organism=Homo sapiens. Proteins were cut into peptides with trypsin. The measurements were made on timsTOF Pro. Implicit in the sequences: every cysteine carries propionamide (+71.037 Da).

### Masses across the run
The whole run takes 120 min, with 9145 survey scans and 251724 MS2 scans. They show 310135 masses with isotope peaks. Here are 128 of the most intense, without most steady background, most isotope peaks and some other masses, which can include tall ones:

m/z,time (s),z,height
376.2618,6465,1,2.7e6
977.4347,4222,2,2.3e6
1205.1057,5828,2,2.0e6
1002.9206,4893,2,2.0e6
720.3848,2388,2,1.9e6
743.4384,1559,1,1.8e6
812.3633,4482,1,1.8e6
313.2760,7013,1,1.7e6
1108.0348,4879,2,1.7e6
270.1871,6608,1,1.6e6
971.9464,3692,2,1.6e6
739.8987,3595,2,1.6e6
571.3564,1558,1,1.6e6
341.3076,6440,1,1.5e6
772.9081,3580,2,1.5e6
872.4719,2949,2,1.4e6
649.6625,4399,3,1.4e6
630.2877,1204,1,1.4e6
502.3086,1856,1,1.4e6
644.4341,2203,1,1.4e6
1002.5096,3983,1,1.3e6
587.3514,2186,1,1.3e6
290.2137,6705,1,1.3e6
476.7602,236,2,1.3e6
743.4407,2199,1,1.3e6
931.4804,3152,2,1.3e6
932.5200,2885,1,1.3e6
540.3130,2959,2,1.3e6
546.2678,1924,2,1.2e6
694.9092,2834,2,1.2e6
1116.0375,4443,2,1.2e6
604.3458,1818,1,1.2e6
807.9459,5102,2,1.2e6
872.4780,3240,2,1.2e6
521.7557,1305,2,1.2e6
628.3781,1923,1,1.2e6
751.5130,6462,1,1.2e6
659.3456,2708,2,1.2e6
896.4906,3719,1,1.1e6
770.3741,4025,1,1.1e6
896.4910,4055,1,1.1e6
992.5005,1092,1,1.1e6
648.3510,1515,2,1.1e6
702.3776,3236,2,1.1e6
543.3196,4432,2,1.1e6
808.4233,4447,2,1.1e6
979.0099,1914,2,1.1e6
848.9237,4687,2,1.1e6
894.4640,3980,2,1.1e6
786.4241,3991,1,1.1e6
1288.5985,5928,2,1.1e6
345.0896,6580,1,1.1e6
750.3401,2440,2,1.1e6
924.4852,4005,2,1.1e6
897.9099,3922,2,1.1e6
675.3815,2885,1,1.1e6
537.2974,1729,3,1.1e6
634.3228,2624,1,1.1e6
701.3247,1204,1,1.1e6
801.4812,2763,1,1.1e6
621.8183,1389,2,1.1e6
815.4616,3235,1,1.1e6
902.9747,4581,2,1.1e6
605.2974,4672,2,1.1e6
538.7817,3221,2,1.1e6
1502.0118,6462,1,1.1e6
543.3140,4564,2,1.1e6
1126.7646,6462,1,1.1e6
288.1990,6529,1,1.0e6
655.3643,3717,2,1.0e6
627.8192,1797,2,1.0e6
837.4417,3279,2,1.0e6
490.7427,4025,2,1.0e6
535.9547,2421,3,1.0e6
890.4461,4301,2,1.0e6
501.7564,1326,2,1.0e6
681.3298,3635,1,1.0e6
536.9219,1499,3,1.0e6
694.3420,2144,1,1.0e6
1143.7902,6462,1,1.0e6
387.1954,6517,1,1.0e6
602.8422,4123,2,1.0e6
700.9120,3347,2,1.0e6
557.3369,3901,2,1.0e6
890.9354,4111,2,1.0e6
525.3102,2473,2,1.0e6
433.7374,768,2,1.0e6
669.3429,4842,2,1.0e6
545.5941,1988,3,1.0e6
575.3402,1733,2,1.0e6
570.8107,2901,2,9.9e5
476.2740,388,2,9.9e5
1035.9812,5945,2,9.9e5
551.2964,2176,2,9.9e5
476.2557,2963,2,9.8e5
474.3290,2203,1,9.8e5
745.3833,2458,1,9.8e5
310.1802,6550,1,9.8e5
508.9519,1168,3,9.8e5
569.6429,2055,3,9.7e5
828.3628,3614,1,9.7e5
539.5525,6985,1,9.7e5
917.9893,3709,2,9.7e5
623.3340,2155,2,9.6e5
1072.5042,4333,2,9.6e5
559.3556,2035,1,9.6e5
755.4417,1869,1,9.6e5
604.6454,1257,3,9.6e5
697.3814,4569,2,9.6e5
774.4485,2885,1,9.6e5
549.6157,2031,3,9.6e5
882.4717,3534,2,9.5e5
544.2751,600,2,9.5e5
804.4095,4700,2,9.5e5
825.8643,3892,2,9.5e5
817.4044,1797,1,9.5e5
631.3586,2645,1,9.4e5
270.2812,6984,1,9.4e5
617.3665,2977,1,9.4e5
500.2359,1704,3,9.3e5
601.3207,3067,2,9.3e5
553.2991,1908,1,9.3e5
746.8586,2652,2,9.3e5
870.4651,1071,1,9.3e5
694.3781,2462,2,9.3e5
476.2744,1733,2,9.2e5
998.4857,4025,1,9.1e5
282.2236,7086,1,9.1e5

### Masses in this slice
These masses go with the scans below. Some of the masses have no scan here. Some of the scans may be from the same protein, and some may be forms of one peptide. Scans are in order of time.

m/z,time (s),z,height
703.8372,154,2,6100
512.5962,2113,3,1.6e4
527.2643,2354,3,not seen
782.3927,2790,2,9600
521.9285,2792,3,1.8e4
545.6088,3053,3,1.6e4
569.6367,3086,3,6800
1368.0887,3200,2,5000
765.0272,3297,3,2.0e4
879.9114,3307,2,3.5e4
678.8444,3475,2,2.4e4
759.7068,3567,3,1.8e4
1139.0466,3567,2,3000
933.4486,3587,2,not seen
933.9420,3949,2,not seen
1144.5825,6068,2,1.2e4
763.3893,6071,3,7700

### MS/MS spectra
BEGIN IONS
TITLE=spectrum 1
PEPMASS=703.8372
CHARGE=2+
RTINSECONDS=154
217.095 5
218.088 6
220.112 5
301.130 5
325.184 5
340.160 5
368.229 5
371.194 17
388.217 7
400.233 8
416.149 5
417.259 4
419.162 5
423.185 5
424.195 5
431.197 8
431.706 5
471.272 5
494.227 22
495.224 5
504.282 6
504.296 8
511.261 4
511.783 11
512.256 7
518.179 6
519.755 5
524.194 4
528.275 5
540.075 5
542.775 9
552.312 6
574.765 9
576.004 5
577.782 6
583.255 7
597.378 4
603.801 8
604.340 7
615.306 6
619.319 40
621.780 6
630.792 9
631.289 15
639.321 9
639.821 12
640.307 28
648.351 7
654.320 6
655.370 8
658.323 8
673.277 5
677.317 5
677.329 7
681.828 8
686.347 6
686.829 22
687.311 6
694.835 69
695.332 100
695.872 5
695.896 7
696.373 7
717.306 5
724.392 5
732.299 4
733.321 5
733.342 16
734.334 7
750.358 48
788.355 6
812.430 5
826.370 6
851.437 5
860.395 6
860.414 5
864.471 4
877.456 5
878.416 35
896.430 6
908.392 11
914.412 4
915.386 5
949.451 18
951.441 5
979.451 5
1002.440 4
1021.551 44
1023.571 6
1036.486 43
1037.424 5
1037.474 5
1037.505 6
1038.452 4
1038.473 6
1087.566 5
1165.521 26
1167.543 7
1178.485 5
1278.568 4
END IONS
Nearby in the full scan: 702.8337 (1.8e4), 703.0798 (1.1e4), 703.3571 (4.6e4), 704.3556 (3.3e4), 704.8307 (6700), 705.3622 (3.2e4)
Hits:
1. QLESAQMDSNRK, 0.99
Fragment matches:
* 371.194 = b3
* 400.233 = y3-NH3
* 417.259 = y3
* 431.197 = y7-NH3 2+
* 504.296 = y4
* 511.261 = b5-H2O
* 574.765 = y10-NH3 2+
* 619.319 = y5
* 621.780 = b11-H2O 2+
* 630.792 = b11 2+
* 631.289 = y11-NH3 2+
* 639.321 = b6-H2O
* 639.821 = y11 2+
* 694.835 = precursor-H2O 2+
* 695.332 = precursor-NH3 2+
* 733.321 = y6-NH3
* 750.358 = y6
* 788.355 = b7
* 860.395 = y7-H2O
* 878.416 = y7
* 949.451 = y8
* 1036.486 = y9
* 1165.521 = y10

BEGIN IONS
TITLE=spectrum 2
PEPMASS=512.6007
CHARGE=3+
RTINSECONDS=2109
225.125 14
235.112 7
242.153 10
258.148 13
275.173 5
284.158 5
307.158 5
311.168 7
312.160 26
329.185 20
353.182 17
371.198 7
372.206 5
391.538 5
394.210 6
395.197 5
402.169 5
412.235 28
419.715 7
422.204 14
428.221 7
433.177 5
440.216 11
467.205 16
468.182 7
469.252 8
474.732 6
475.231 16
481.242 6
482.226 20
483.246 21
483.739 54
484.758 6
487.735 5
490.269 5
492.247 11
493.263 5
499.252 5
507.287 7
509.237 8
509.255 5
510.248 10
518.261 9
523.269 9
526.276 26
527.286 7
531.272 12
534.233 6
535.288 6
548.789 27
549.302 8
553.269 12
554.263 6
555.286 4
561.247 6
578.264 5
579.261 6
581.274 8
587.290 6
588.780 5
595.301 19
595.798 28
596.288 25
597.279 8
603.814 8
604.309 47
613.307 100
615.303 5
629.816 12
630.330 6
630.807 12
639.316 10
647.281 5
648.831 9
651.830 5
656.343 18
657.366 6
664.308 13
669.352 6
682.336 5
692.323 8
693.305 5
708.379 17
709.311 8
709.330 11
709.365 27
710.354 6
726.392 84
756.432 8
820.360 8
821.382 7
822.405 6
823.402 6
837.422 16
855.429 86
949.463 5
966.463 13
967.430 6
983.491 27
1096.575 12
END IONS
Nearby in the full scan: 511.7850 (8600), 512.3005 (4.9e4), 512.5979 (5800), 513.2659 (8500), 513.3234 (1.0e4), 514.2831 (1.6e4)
Hits:
1. [-18.0106]-ELSQLQELSNHQK, 0.75
Fragment matches:
* 225.125 = b2
* 242.153 = internal QL
* 258.148 = y2-NH3
* 275.173 = y2
* 284.158 = a3
* 307.158 = y5 2+
* 312.160 = b3
* 329.185 = internal LSQ
* 395.197 = y3-NH3
* 412.235 = y3
* 422.204 = b4-H2O
* 428.221 = y7 2+
* 440.216 = b4
* 467.205 = internal SNHQ
* 483.246 = y8-H2O 2+
* 483.739 = y8-NH3 2+
* 492.247 = y8 2+
* 499.252 = internal QLQE
* 509.255 = y4-NH3
* 526.276 = y4
* 535.288 = b5-H2O
* 548.789 = y9 2+
* 595.301 = y5-H2O
* 596.288 = y5-NH3
* 603.814 = y10-H2O 2+
* 604.309 = y10-NH3 2+
* 613.307 = y5
* 656.343 = y11 2+
* 708.379 = y6-H2O
* 709.365 = y6-NH3
* 726.392 = y6
* 837.422 = y7-H2O
* 855.429 = y7
* 966.463 = y8-NH3
* 983.491 = y8
* 1096.575 = y9

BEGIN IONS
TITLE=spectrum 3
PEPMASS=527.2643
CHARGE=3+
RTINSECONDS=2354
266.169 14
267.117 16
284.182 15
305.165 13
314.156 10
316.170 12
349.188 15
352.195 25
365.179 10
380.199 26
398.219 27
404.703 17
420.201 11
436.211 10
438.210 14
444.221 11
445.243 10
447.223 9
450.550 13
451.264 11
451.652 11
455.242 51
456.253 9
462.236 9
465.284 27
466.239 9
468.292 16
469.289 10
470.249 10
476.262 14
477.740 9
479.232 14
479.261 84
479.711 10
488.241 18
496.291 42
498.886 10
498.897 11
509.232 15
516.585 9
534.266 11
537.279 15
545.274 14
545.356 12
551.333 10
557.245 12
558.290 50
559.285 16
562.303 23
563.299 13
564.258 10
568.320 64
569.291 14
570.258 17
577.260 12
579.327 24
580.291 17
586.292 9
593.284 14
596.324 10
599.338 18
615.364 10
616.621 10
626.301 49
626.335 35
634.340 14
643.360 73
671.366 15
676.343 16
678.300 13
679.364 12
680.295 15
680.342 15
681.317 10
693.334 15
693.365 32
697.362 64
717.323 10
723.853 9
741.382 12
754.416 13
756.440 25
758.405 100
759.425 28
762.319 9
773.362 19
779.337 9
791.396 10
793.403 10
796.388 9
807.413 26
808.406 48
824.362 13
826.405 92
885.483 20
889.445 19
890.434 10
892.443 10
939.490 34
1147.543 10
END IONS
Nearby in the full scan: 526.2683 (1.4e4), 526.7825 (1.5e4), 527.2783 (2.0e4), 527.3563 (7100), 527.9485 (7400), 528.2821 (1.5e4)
Hits:
1. ITHLNNNFM[+15.9949]FGQK, 0.99
Fragment matches:
* 352.195 = b3
* 462.236 = y4-NH3
* 465.284 = b4
* 477.740 = b8 2+
* 479.261 = y4
* 562.303 = b5-NH3
* 579.327 = b5
* 626.301 = y5
* 676.343 = b6-NH3
* 693.365 = b6
* 717.323 = b12 2+
* 773.362 = y6
* 807.413 = b7

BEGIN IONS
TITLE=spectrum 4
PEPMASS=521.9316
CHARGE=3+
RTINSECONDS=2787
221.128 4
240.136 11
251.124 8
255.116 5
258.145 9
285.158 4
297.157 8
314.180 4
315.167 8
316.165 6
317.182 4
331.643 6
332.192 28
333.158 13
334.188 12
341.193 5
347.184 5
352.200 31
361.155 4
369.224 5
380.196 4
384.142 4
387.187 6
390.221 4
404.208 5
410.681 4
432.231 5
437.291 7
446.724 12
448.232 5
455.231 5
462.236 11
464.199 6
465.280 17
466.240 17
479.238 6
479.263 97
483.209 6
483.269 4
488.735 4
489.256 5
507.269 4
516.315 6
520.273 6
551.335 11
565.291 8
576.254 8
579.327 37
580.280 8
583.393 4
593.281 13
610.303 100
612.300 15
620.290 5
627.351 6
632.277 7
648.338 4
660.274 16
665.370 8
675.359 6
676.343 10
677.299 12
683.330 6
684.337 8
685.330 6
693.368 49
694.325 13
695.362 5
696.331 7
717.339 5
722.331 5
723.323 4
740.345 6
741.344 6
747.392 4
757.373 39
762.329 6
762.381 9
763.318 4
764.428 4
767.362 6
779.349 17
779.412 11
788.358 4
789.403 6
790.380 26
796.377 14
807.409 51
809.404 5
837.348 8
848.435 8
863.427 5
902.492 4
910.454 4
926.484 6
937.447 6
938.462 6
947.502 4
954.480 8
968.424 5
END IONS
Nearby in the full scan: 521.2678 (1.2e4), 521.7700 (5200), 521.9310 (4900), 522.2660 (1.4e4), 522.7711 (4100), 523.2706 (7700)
Against scan 3, this peptide measures about 16.00 Da lighter. The peaks in common include that scan's b3, b4, b5, b6, b7 and y4. Shifted by that mass: scan 3's y5 to 610.303, y6 to 757.373.
Hits:
1. ITHLNNNFMFGQK, 0.99
Fragment matches:
* 240.136 = y4 2+
* 258.145 = y2-NH3
* 314.180 = y3-H2O
* 315.167 = y3-NH3
* 332.192 = y3
* 333.158 = internal FGQ
* 334.188 = b3-H2O
* 347.184 = b6 2+
* 352.200 = b3
* 404.208 = b7 2+
* 462.236 = y4-NH3
* 464.199 = internal MFGQ
* 465.280 = b4
* 466.240 = internal THLN
* 479.238 = internal HLNN
* 479.263 = y4
* 483.209 = internal FMFG
* 579.327 = b5
* 593.281 = y5-NH3
* 610.303 = y5
* 665.370 = a6
* 675.359 = b6-H2O
* 676.343 = b6-NH3
* 693.368 = b6
* 717.339 = y12-NH3 2+
* 740.345 = y6-NH3
* 757.373 = y6
* 779.412 = a7
* 789.403 = b7-H2O
* 790.380 = b7-NH3
* 807.409 = b7
* 926.484 = a8
* 937.447 = b8-NH3
* 954.480 = b8
* 968.424 = y8-NH3

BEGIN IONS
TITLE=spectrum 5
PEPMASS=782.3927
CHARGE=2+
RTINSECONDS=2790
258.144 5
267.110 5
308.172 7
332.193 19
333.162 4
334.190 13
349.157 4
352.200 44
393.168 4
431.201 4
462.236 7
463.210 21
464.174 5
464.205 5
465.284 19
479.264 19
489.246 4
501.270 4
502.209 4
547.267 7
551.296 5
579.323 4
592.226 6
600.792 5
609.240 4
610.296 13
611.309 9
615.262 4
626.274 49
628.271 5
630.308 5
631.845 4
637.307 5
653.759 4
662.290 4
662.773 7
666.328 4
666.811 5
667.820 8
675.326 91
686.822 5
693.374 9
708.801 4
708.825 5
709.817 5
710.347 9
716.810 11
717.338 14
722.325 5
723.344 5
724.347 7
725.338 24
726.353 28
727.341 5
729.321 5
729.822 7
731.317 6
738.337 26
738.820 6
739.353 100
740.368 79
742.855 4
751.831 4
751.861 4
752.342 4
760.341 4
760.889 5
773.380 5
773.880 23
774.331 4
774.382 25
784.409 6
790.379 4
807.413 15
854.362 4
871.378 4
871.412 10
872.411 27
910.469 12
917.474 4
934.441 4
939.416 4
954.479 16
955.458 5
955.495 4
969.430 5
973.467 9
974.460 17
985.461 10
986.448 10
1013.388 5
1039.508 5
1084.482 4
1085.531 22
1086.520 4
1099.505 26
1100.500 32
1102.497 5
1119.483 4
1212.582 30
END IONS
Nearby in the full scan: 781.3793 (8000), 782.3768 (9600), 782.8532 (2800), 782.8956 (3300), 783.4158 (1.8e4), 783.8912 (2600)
Same neutral mass as scan 4, in a different charge state and at about the same time. Recurring here: that scan's b4, b5, b6, b7, b8, y3, y4 and y5.
Hits:
1. ITHLNNNFMFGQK, 0.99
Fragment matches:
* 258.144 = y2-NH3
* 332.193 = y3
* 334.190 = b3-H2O
* 352.200 = b3
* 462.236 = y4-NH3
* 465.284 = b4
* 479.264 = y4
* 579.323 = b5
* 610.296 = y5
* 666.811 = y11-NH3 2+
* 675.326 = y11 2+
* 693.374 = b6
* 717.338 = y12-NH3 2+
* 773.380 = precursor-H2O 2+
* 773.880 = precursor-NH3 2+
* 774.382 = precursor-NH3 2+ isotope
* 790.379 = b7-NH3
* 807.413 = b7
* 871.412 = y7
* 954.479 = b8
* 985.461 = y8
* 1085.531 = b9
* 1099.505 = y9
* 1100.500 = y9 isotope
* 1212.582 = y10

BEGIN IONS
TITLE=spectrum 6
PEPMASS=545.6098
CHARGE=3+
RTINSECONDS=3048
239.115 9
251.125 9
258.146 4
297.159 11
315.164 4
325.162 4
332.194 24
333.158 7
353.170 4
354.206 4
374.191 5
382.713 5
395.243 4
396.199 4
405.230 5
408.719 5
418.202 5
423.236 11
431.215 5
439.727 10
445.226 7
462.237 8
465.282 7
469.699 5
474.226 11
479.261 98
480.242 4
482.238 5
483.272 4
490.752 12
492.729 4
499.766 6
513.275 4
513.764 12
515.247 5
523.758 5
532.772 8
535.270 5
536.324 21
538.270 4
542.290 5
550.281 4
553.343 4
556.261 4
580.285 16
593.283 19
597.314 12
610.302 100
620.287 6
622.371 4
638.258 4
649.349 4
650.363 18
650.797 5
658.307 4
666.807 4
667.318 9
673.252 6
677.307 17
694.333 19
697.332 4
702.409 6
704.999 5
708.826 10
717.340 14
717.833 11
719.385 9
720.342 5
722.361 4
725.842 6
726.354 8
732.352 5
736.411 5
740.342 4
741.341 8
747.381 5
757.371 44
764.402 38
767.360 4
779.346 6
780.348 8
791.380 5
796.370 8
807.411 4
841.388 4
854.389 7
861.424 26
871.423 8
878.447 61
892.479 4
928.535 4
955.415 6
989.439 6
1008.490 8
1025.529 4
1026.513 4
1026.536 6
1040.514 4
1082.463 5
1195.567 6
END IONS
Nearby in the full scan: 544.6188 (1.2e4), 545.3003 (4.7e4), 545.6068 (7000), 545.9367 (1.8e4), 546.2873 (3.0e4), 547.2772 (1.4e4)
Against scan 4, this peptide measures about 71.03 Da heavier. The peaks in common include that scan's y3, y4, y5 and y6. Shifted by that mass: that scan's b3 to 423.236 (b4 here), b4 to 536.324 (b5 here), b5 to 650.363 (b6 here), b6 to 764.402 (b7 here), b7 to 878.447 (b8 here).
Hits:
1. AITHLNNNFMFGQK, 0.99
Fragment matches:
* 239.115 = internal TH
* 258.146 = y2-NH3
* 315.164 = y3-NH3
* 332.194 = y3
* 333.158 = internal FGQ
* 374.191 = b7-NH3 2+
* 382.713 = b7 2+
* 395.243 = a4
* 405.230 = b4-H2O
* 423.236 = b4
* 431.215 = b8-NH3 2+
* 439.727 = b8 2+
* 462.237 = y4-NH3
* 465.282 = internal ITHL
* 479.261 = y4
* 536.324 = b5
* 593.283 = y5-NH3
* 610.302 = y5
* 622.371 = a6
* 650.363 = b6
* 666.807 = y11-NH3 2+
* 717.340 = y12-NH3 2+
* 725.842 = y12 2+
* 736.411 = a7
* 740.342 = y6-NH3
* 747.381 = b7-NH3
* 757.371 = y6
* 764.402 = b7
* 854.389 = y7-NH3
* 861.424 = b8-NH3
* 871.423 = y7
* 878.447 = b8
* 1008.490 = b9-NH3
* 1025.529 = b9
* 1082.463 = y9-NH3
* 1195.567 = y10-NH3

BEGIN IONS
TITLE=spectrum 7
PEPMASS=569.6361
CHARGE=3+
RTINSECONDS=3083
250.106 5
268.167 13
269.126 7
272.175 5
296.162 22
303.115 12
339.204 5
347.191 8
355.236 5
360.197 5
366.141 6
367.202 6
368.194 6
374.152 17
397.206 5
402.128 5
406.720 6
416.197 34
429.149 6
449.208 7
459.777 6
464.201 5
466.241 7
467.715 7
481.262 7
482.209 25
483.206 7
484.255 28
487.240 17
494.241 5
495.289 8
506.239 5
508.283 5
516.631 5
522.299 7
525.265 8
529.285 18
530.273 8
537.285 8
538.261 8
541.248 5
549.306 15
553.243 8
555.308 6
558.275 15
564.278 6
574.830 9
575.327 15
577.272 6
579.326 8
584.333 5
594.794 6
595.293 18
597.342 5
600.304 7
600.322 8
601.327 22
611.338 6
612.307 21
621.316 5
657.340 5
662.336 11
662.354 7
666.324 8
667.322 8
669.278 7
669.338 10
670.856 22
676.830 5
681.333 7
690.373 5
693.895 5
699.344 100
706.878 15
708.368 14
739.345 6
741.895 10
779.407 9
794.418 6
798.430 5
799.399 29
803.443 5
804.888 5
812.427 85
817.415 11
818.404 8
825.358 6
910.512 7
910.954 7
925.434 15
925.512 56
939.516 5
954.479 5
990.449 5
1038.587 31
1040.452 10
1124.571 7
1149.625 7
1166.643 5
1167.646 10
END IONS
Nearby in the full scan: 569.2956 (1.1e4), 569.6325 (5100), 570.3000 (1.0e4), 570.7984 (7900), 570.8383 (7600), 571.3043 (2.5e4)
Hits:
1. [-18.0106]-ELAACQLLISQHEAK, 0.90
Fragment matches:
* 268.167 = a3
* 296.162 = b3
* 303.115 = internal CQ
* 339.204 = a4
* 347.191 = y3
* 355.236 = internal QLL
* 367.202 = b4
* 374.152 = internal ACQ
* 406.720 = y7 2+
* 416.197 = internal CQL
* 466.241 = y4-H2O
* 484.255 = y4
* 529.285 = internal CQLL
* 541.248 = b5
* 574.830 = y10-H2O 2+
* 575.327 = y10-NH3 2+
* 595.293 = y5-NH3
* 612.307 = y5
* 662.336 = y11-NH3 2+
* 670.856 = y11 2+
* 681.333 = y6-H2O
* 699.344 = y6
* 741.895 = y13 2+
* 794.418 = y7-H2O
* 798.430 = y14 2+
* 812.427 = y7
* 925.512 = y8
* 1038.587 = y9
* 1149.625 = y10-NH3
* 1166.643 = y10

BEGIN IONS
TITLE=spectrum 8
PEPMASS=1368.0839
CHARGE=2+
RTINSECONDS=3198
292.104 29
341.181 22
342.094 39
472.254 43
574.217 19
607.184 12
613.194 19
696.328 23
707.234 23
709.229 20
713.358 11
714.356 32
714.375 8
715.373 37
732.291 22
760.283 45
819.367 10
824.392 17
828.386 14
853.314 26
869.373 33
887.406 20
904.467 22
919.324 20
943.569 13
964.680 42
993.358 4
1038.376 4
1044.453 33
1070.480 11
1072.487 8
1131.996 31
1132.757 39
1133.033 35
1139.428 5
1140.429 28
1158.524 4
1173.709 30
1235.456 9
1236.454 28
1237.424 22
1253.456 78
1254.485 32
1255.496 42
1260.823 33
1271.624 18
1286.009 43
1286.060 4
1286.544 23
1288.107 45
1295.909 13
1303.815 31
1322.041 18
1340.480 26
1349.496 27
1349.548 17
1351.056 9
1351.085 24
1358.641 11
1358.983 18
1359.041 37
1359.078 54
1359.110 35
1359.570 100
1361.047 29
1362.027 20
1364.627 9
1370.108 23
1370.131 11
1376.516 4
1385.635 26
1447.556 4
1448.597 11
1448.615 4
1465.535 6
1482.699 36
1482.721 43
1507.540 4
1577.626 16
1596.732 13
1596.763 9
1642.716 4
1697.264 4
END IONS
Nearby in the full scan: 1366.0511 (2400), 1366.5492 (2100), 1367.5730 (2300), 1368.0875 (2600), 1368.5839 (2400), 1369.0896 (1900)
Hits:
1. NDQDTWDYTNPN[+0.9840]LSGQGDPGSNPNK, 0.85
Fragment matches:
* 341.181 = y3-NH3
* 472.254 = y4
* 574.217 = b5
* 696.328 = y7-NH3
* 713.358 = y7
* 732.291 = a6
* 760.283 = b6
* 828.386 = y8
* 1038.376 = b8
* 1070.480 = y11
* 1072.487 = y20-H2O 2+
* 1131.996 = y21 2+
* 1139.428 = b9
* 1235.456 = b10-H2O
* 1236.454 = b10-NH3
* 1253.456 = b10
* 1359.078 = precursor-H2O 2+
* 1359.570 = precursor-NH3 2+
* 1385.635 = y14
* 1447.556 = b12-H2O
* 1465.535 = b12
* 1482.699 = y15
* 1596.732 = y16

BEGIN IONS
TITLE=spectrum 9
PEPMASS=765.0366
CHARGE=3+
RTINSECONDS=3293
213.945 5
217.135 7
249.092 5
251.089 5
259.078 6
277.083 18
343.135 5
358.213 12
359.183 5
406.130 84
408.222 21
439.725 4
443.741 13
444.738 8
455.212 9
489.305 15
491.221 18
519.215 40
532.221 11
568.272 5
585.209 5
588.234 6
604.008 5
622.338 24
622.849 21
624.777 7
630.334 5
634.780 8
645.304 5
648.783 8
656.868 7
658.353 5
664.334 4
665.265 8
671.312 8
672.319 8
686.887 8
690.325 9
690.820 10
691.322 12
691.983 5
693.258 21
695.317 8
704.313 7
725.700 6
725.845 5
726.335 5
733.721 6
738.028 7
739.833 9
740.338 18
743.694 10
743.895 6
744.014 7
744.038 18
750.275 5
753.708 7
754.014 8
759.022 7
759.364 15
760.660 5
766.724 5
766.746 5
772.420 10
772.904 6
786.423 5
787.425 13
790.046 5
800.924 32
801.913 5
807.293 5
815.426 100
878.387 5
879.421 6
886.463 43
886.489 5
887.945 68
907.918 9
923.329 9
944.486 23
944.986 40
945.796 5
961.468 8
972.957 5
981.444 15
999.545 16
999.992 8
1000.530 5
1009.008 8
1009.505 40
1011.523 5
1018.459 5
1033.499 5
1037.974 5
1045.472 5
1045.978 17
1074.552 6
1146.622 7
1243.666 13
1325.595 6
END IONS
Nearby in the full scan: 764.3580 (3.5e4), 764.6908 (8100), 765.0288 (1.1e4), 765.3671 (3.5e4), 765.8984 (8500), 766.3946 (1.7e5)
Hits:
1. M[+15.9949]EEICGGDKPFLAPNDLQTK, 0.99
Fragment matches:
* 249.092 = a2
* 259.078 = b2-H2O
* 277.083 = b2
* 358.213 = y3-H2O
* 406.130 = b3
* 408.222 = y7 2+
* 443.741 = y8 2+
* 455.212 = b4-CH4SO
* 489.305 = y4
* 491.221 = a4
* 519.215 = b4
* 568.272 = internal PNDLQ
* 622.338 = y11 2+
* 665.265 = a5
* 693.258 = b5
* 695.317 = b12-H2O 2+
* 704.313 = b12 2+
* 739.833 = b13 2+
* 743.895 = y13 2+
* 750.275 = b6
* 759.022 = precursor-H2O 3+
* 759.364 = precursor-NH3 3+
* 772.420 = y14 2+
* 800.924 = y15 2+
* 807.293 = b7
* 815.426 = y7
* 879.421 = y16-NH3 2+
* 886.463 = y8
* 887.945 = y16 2+
* 944.486 = y17 2+
* 944.986 = y17 2+ isotope
* 999.545 = y9
* 999.992 = y18-H2O 2+
* 1009.008 = y18 2+
* 1146.622 = y10
* 1243.666 = y11

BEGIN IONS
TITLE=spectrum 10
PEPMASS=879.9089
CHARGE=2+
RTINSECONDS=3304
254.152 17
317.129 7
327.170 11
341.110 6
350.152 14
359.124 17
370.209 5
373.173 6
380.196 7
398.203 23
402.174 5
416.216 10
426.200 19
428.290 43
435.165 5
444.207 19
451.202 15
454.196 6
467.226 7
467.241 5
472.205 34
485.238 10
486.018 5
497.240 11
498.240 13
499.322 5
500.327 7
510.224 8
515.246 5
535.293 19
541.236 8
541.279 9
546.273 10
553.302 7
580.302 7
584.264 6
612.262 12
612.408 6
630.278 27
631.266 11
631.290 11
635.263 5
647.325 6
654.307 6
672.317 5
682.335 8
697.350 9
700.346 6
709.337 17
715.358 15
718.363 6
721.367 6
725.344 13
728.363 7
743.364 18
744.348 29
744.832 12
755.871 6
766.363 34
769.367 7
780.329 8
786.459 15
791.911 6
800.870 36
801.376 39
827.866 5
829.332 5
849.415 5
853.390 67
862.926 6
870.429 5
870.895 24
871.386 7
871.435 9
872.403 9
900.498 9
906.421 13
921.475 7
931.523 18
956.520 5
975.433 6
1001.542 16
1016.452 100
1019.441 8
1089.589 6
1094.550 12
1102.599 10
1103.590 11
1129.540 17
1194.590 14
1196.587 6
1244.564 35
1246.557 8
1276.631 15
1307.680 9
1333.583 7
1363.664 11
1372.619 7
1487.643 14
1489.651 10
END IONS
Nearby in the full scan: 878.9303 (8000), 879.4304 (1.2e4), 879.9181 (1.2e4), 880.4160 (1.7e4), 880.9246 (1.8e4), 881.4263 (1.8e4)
Hits:
1. ASLN[+0.9840]GADIYSGCCTLK, 0.99
Fragment matches:
* 254.152 = b3-H2O
* 373.173 = internal SLN[+0.9840]G
* 416.216 = a5
* 426.200 = b5-H2O
* 444.207 = b5
* 497.240 = b6-H2O
* 515.246 = b6
* 535.293 = y4
* 612.262 = b7-H2O
* 630.278 = b7
* 709.337 = y5
* 715.358 = a8
* 725.344 = b8-H2O
* 743.364 = b8
* 766.363 = y6
* 800.870 = y14 2+
* 801.376 = y14 2+ isotope
* 853.390 = y7
* 870.895 = precursor-H2O 2+
* 871.386 = precursor-NH3 2+
* 906.421 = b9
* 975.433 = b10-H2O
* 1016.452 = y8
* 1129.540 = y9
* 1244.564 = y10
* 1372.619 = y12
* 1487.643 = y13

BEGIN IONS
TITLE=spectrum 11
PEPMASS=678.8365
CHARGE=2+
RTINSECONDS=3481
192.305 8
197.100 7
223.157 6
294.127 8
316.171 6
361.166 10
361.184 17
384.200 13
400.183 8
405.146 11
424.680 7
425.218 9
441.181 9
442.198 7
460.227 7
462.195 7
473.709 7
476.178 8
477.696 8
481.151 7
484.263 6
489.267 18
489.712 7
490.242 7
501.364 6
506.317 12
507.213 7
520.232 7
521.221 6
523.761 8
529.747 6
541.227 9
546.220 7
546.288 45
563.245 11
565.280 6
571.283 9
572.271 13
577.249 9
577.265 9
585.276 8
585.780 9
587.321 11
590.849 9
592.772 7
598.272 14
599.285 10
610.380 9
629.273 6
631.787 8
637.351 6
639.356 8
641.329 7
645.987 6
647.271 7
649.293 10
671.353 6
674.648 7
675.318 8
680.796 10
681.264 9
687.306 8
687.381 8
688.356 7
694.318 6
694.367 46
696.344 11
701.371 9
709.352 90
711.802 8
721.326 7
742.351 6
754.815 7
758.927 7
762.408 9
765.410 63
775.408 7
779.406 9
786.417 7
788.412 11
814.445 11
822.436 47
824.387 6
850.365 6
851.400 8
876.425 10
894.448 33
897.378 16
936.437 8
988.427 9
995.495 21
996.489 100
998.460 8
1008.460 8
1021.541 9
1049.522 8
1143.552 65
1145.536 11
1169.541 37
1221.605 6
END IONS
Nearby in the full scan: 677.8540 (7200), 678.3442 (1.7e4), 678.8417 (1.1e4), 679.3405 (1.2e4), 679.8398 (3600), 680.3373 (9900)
Hits:
1. NVFCLYGNVEK, 0.99
Fragment matches:
* 361.184 = b3
* 400.183 = internal GNVE
* 489.267 = y4
* 546.288 = y5
* 598.272 = internal FCLY
* 709.352 = y6
* 822.436 = y7
* 996.489 = y8
* 1143.552 = y9

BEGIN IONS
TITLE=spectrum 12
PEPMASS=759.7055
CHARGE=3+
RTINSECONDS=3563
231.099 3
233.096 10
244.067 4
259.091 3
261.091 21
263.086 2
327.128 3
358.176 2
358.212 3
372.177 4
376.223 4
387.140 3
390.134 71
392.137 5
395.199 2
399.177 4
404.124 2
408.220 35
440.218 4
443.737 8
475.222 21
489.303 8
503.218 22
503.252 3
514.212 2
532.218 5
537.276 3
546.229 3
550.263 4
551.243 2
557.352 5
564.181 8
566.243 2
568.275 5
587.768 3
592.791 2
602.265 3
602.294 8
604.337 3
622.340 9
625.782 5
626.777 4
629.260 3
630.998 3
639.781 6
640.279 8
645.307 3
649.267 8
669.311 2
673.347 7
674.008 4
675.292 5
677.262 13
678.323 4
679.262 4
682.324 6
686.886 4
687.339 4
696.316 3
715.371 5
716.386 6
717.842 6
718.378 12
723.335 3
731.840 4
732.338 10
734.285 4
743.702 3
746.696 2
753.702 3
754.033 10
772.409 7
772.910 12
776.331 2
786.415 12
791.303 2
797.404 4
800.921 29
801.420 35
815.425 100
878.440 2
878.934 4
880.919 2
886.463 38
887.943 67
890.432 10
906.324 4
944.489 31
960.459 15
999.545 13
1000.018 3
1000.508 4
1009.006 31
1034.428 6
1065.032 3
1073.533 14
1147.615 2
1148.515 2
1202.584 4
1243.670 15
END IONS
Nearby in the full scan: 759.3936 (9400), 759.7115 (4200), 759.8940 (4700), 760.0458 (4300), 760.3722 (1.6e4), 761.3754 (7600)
Compared with scan 9, the neutral mass is about 15.99 Da lighter. Shared peaks include scan 9's y9, y11, y11 2+, y14 2+, y15 2+, y16 2+, y17 2+ and y18 2+. Shifted by that mass: scan 9's b2 to 261.091, b3 to 390.134, b4 to 503.218, b5 to 677.262, b6 to 734.285.
Hits:
1. MEEICGGDKPFLAPNDLQTK, 0.99
Fragment matches:
* 231.099 = internal EE-CO
* 233.096 = a2
* 259.091 = internal EE
* 261.091 = b2
* 327.128 = internal PND
* 358.212 = y3-H2O
* 372.177 = internal EEI
* 376.223 = y3
* 390.134 = b3
* 404.124 = internal CGGD
* 408.220 = y7 2+
* 443.737 = y8 2+
* 475.222 = a4
* 489.303 = y4
* 503.218 = b4
* 566.243 = b10 2+
* 568.275 = internal PNDLQ
* 604.337 = y5
* 622.340 = y11 2+
* 639.781 = b11 2+
* 640.279 = b11 2+ isotope
* 649.267 = a5
* 677.262 = b5
* 696.316 = b12 2+
* 718.378 = y6
* 723.335 = b13-NH3 2+
* 731.840 = b13 2+
* 734.285 = b6
* 753.702 = precursor-H2O 3+
* 754.033 = precursor-NH3 3+
* 772.409 = y14 2+
* 772.910 = y14 2+ isotope
* 791.303 = b7
* 797.404 = y7-H2O
* 800.921 = y15 2+
* 801.420 = y15 2+ isotope
* 815.425 = y7
* 878.934 = y16-H2O 2+
* 886.463 = y8
* 887.943 = y16 2+
* 906.324 = b8
* 944.489 = y17 2+
* 999.545 = y9
* 1000.508 = y18-NH3 2+
* 1009.006 = y18 2+
* 1034.428 = b9
* 1065.032 = y19-NH3 2+
* 1073.533 = y19 2+
* 1243.670 = y11

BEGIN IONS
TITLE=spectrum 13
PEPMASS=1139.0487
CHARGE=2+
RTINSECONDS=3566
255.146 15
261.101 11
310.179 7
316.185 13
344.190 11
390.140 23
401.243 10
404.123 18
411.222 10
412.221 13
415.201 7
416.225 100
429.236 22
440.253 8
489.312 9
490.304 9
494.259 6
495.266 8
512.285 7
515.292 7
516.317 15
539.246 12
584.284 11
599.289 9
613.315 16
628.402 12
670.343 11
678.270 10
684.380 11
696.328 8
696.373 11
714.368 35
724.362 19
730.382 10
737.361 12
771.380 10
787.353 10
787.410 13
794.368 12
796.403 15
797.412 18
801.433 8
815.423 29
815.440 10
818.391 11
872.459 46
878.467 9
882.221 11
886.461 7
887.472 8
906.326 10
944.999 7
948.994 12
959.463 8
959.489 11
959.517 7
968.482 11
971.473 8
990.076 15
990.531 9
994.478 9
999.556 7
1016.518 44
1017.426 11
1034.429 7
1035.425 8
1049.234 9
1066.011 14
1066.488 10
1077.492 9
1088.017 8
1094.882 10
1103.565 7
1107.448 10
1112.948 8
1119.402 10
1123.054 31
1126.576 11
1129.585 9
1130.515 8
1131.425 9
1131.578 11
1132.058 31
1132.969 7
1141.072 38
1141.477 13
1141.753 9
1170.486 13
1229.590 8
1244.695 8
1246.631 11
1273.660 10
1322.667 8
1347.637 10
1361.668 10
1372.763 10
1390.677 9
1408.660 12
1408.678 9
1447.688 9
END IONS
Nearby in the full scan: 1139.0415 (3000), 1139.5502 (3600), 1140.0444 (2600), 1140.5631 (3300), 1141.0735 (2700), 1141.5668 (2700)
The same neutral mass as scan 12, at another charge and at about the same time. Recurring here: scan 12's b3, b8, b9, b12 2+, y4, y7, y8 and y9.
Hits:
1. MEEICGGDKPFLAPNDLQTK, 0.90
Fragment matches:
* 390.140 = b3
* 489.312 = y4
* 696.328 = b12 2+
* 771.380 = b14-H2O 2+
* 797.412 = y7-H2O
* 815.423 = y7
* 886.461 = y8
* 887.472 = y8 isotope
* 906.326 = b8
* 999.556 = y9
* 1017.426 = b9-NH3
* 1034.429 = b9
* 1035.425 = b9 isotope
* 1066.011 = b19 2+
* 1129.585 = y10-NH3
* 1130.515 = precursor-NH3 2+

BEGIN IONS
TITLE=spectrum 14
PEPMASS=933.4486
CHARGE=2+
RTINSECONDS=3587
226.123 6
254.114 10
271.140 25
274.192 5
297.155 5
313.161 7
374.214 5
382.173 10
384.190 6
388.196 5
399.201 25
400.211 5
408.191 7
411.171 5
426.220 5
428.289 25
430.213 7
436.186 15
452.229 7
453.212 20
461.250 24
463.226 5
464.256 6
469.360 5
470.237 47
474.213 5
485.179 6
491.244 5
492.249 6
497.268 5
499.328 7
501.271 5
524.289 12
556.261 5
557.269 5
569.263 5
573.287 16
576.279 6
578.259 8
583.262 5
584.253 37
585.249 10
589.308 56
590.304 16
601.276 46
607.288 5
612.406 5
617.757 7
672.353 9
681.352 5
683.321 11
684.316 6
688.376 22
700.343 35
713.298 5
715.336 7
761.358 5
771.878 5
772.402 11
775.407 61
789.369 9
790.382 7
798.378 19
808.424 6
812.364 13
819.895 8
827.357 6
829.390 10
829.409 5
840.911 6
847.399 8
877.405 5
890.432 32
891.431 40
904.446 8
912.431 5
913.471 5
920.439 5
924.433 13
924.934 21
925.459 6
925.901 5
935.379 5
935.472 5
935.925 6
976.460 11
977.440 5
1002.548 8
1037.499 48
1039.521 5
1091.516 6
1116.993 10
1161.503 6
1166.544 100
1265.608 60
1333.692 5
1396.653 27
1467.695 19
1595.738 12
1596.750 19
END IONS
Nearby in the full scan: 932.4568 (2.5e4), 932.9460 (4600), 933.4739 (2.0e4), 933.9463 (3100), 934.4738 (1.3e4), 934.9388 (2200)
Hits:
1. NGVQAMVEFDSVQSAQR, 0.99
Fragment matches:
* 254.114 = b3-NH3
* 271.140 = b3
* 374.214 = y3
* 382.173 = b4-NH3
* 399.201 = b4
* 430.213 = internal VQAM
* 452.229 = b5-H2O
* 453.212 = b5-NH3
* 461.250 = y4
* 470.237 = b5
* 583.262 = b6-H2O
* 584.253 = b6-NH3
* 589.308 = y5
* 601.276 = b6
* 672.353 = a7
* 683.321 = b7-NH3
* 688.376 = y6
* 700.343 = b7
* 775.407 = y7
* 789.369 = y14-H2O 2+
* 798.378 = y14 2+
* 812.364 = b8-NH3
* 829.390 = b8
* 890.432 = y8
* 924.433 = precursor-H2O 2+
* 924.934 = precursor-NH3 2+
* 976.460 = b9
* 1037.499 = y9
* 1161.503 = b11-NH3
* 1166.544 = y10
* 1265.608 = y11
* 1396.653 = y12
* 1467.695 = y13
* 1595.738 = y14
* 1596.750 = y14 isotope

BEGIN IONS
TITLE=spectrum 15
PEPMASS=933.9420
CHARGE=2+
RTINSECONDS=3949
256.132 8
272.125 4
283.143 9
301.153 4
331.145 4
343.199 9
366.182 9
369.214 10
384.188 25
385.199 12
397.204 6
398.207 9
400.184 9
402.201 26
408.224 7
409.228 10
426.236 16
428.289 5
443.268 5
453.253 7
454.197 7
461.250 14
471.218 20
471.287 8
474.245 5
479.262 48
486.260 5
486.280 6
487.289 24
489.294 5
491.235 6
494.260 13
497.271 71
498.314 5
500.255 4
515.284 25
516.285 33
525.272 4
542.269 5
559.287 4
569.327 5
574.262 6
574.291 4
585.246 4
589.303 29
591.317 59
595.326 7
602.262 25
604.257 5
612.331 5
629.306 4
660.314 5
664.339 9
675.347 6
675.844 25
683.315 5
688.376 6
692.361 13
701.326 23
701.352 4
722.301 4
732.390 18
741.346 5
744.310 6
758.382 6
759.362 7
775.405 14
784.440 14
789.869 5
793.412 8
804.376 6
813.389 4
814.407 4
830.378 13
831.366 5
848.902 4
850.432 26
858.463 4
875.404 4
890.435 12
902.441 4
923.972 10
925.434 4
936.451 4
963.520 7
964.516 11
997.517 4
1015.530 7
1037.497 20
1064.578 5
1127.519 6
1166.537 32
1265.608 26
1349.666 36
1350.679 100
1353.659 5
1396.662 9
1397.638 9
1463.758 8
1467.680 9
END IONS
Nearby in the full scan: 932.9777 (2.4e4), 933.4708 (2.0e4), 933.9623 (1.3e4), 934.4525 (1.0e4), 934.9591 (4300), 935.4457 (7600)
Against scan 14, the neutral mass is about 0.99 Da heavier. Recurring here: that scan's y6, y7, y8, y9, y10, y11, y12 and y13. Moved by the same mass: that scan's b3 to 272.125, b4 to 400.184, b5 to 471.218, b6 to 602.262, b7 to 701.326.
Hits:
1. N[+0.9840]GVQAMVEFDSVQSAQR, 0.95
Fragment matches:
* 272.125 = b3
* 331.145 = internal QAM
* 400.184 = b4
* 402.201 = internal SVQS
* 454.197 = b5-NH3
* 461.250 = y4
* 471.218 = b5
* 574.262 = a6
* 589.303 = y5
* 602.262 = b6
* 683.315 = b7-H2O
* 688.376 = y6
* 701.326 = b7
* 758.382 = y7-NH3
* 775.405 = y7
* 789.869 = y14-NH3 2+
* 830.378 = b8
* 890.435 = y8
* 925.434 = precursor-NH3 2+
* 1037.497 = y9
* 1166.537 = y10
* 1265.608 = y11
* 1396.662 = y12
* 1467.680 = y13

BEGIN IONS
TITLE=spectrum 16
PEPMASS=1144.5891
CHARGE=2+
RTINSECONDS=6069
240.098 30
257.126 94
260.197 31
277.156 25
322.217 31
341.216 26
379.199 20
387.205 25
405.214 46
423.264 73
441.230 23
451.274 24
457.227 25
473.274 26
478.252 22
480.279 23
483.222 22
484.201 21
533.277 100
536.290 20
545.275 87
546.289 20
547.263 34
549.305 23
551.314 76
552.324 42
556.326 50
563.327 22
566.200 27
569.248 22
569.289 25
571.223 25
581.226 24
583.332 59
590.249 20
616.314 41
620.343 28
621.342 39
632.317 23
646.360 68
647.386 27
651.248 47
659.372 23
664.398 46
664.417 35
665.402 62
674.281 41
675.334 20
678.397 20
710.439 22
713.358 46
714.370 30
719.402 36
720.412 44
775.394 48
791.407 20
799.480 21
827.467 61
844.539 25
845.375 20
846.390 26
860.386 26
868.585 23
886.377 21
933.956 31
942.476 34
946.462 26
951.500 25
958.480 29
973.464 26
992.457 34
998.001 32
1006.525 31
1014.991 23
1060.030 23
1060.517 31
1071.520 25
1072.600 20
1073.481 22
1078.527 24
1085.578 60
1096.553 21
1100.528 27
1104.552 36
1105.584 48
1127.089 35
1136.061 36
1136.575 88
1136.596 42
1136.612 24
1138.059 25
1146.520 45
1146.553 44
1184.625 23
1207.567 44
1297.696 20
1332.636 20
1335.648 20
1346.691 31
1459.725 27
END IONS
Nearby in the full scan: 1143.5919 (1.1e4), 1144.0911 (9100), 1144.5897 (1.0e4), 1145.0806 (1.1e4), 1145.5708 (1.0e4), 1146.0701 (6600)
Hits:
1. YLQQLESEIDELYIQYIK, 0.99
Fragment matches:
* 260.197 = y2
* 277.156 = b2
* 387.205 = b3-H2O
* 405.214 = b3
* 423.264 = y3
* 533.277 = b4
* 551.314 = y4
* 646.360 = b5
* 647.386 = y5-NH3
* 664.398 = y5
* 775.394 = b6
* 827.467 = y6
* 933.956 = y15-NH3 2+
* 942.476 = y15 2+
* 973.464 = b8-H2O
* 998.001 = y16-NH3 2+
* 1006.525 = y16 2+
* 1104.552 = b9
* 1136.061 = precursor-NH3 2+
* 1184.625 = y9
* 1297.696 = y10

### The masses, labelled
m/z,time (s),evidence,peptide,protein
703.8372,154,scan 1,QLESAQMDSNRK,KIF5C
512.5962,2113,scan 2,[-18.0106]-ELSQLQELSNHQK (uncertain),"KIF5C, if the peptide is right"
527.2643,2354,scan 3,ITHLNNNFM[+15.9949]FGQK,HNRNPL
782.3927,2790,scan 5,ITHLNNNFMFGQK,HNRNPL
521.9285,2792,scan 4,ITHLNNNFMFGQK,HNRNPL
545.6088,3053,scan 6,AITHLNNNFMFGQK,HNRNPL
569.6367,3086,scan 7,[-18.0106]-ELAACQLLISQHEAK,KIF5C
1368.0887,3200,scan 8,NDQDTWDYTNPN[+0.9840]LSGQGDPGSNPNK,HNRNPL
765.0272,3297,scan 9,M[+15.9949]EEICGGDKPFLAPNDLQTK,ATL1
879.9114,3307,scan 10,ASLN[+0.9840]GADIYSGCCTLK,HNRNPL
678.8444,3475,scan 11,NVFCLYGNVEK,HNRNPL
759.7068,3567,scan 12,MEEICGGDKPFLAPNDLQTK,ATL1
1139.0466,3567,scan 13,MEEICGGDKPFLAPNDLQTK,ATL1
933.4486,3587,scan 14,NGVQAMVEFDSVQSAQR,HNRNPL
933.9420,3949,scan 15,N[+0.9840]GVQAMVEFDSVQSAQR,HNRNPL
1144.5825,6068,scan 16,YLQQLESEIDELYIQYIK,ATL1
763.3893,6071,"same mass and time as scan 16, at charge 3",YLQQLESEIDELYIQYIK,ATL1

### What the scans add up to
- Scans 1 and 7: 2 peptides of Kinesin heavy chain isoform 5C (KIF5C, O60282). These scans cover residues 607-618 and 625-639 of its 957 residues. Scan 2 may belong here too.
- Scans 3, 4, 5, 6, 8, 10, 11, 14 and 15: 6 peptides of Heterogeneous nuclear ribonucleoprotein L (HNRNPL, P14866). These scans cover residues 230-246, 249-264, 278-302, 401-411 and 435-448 of its 589 residues.
- Scans 9, 12, 13 and 16: 2 peptides of Atlastin-1 (ATL1, Q8WXF7). These scans cover residues 371-390 and 417-434 of its 558 residues.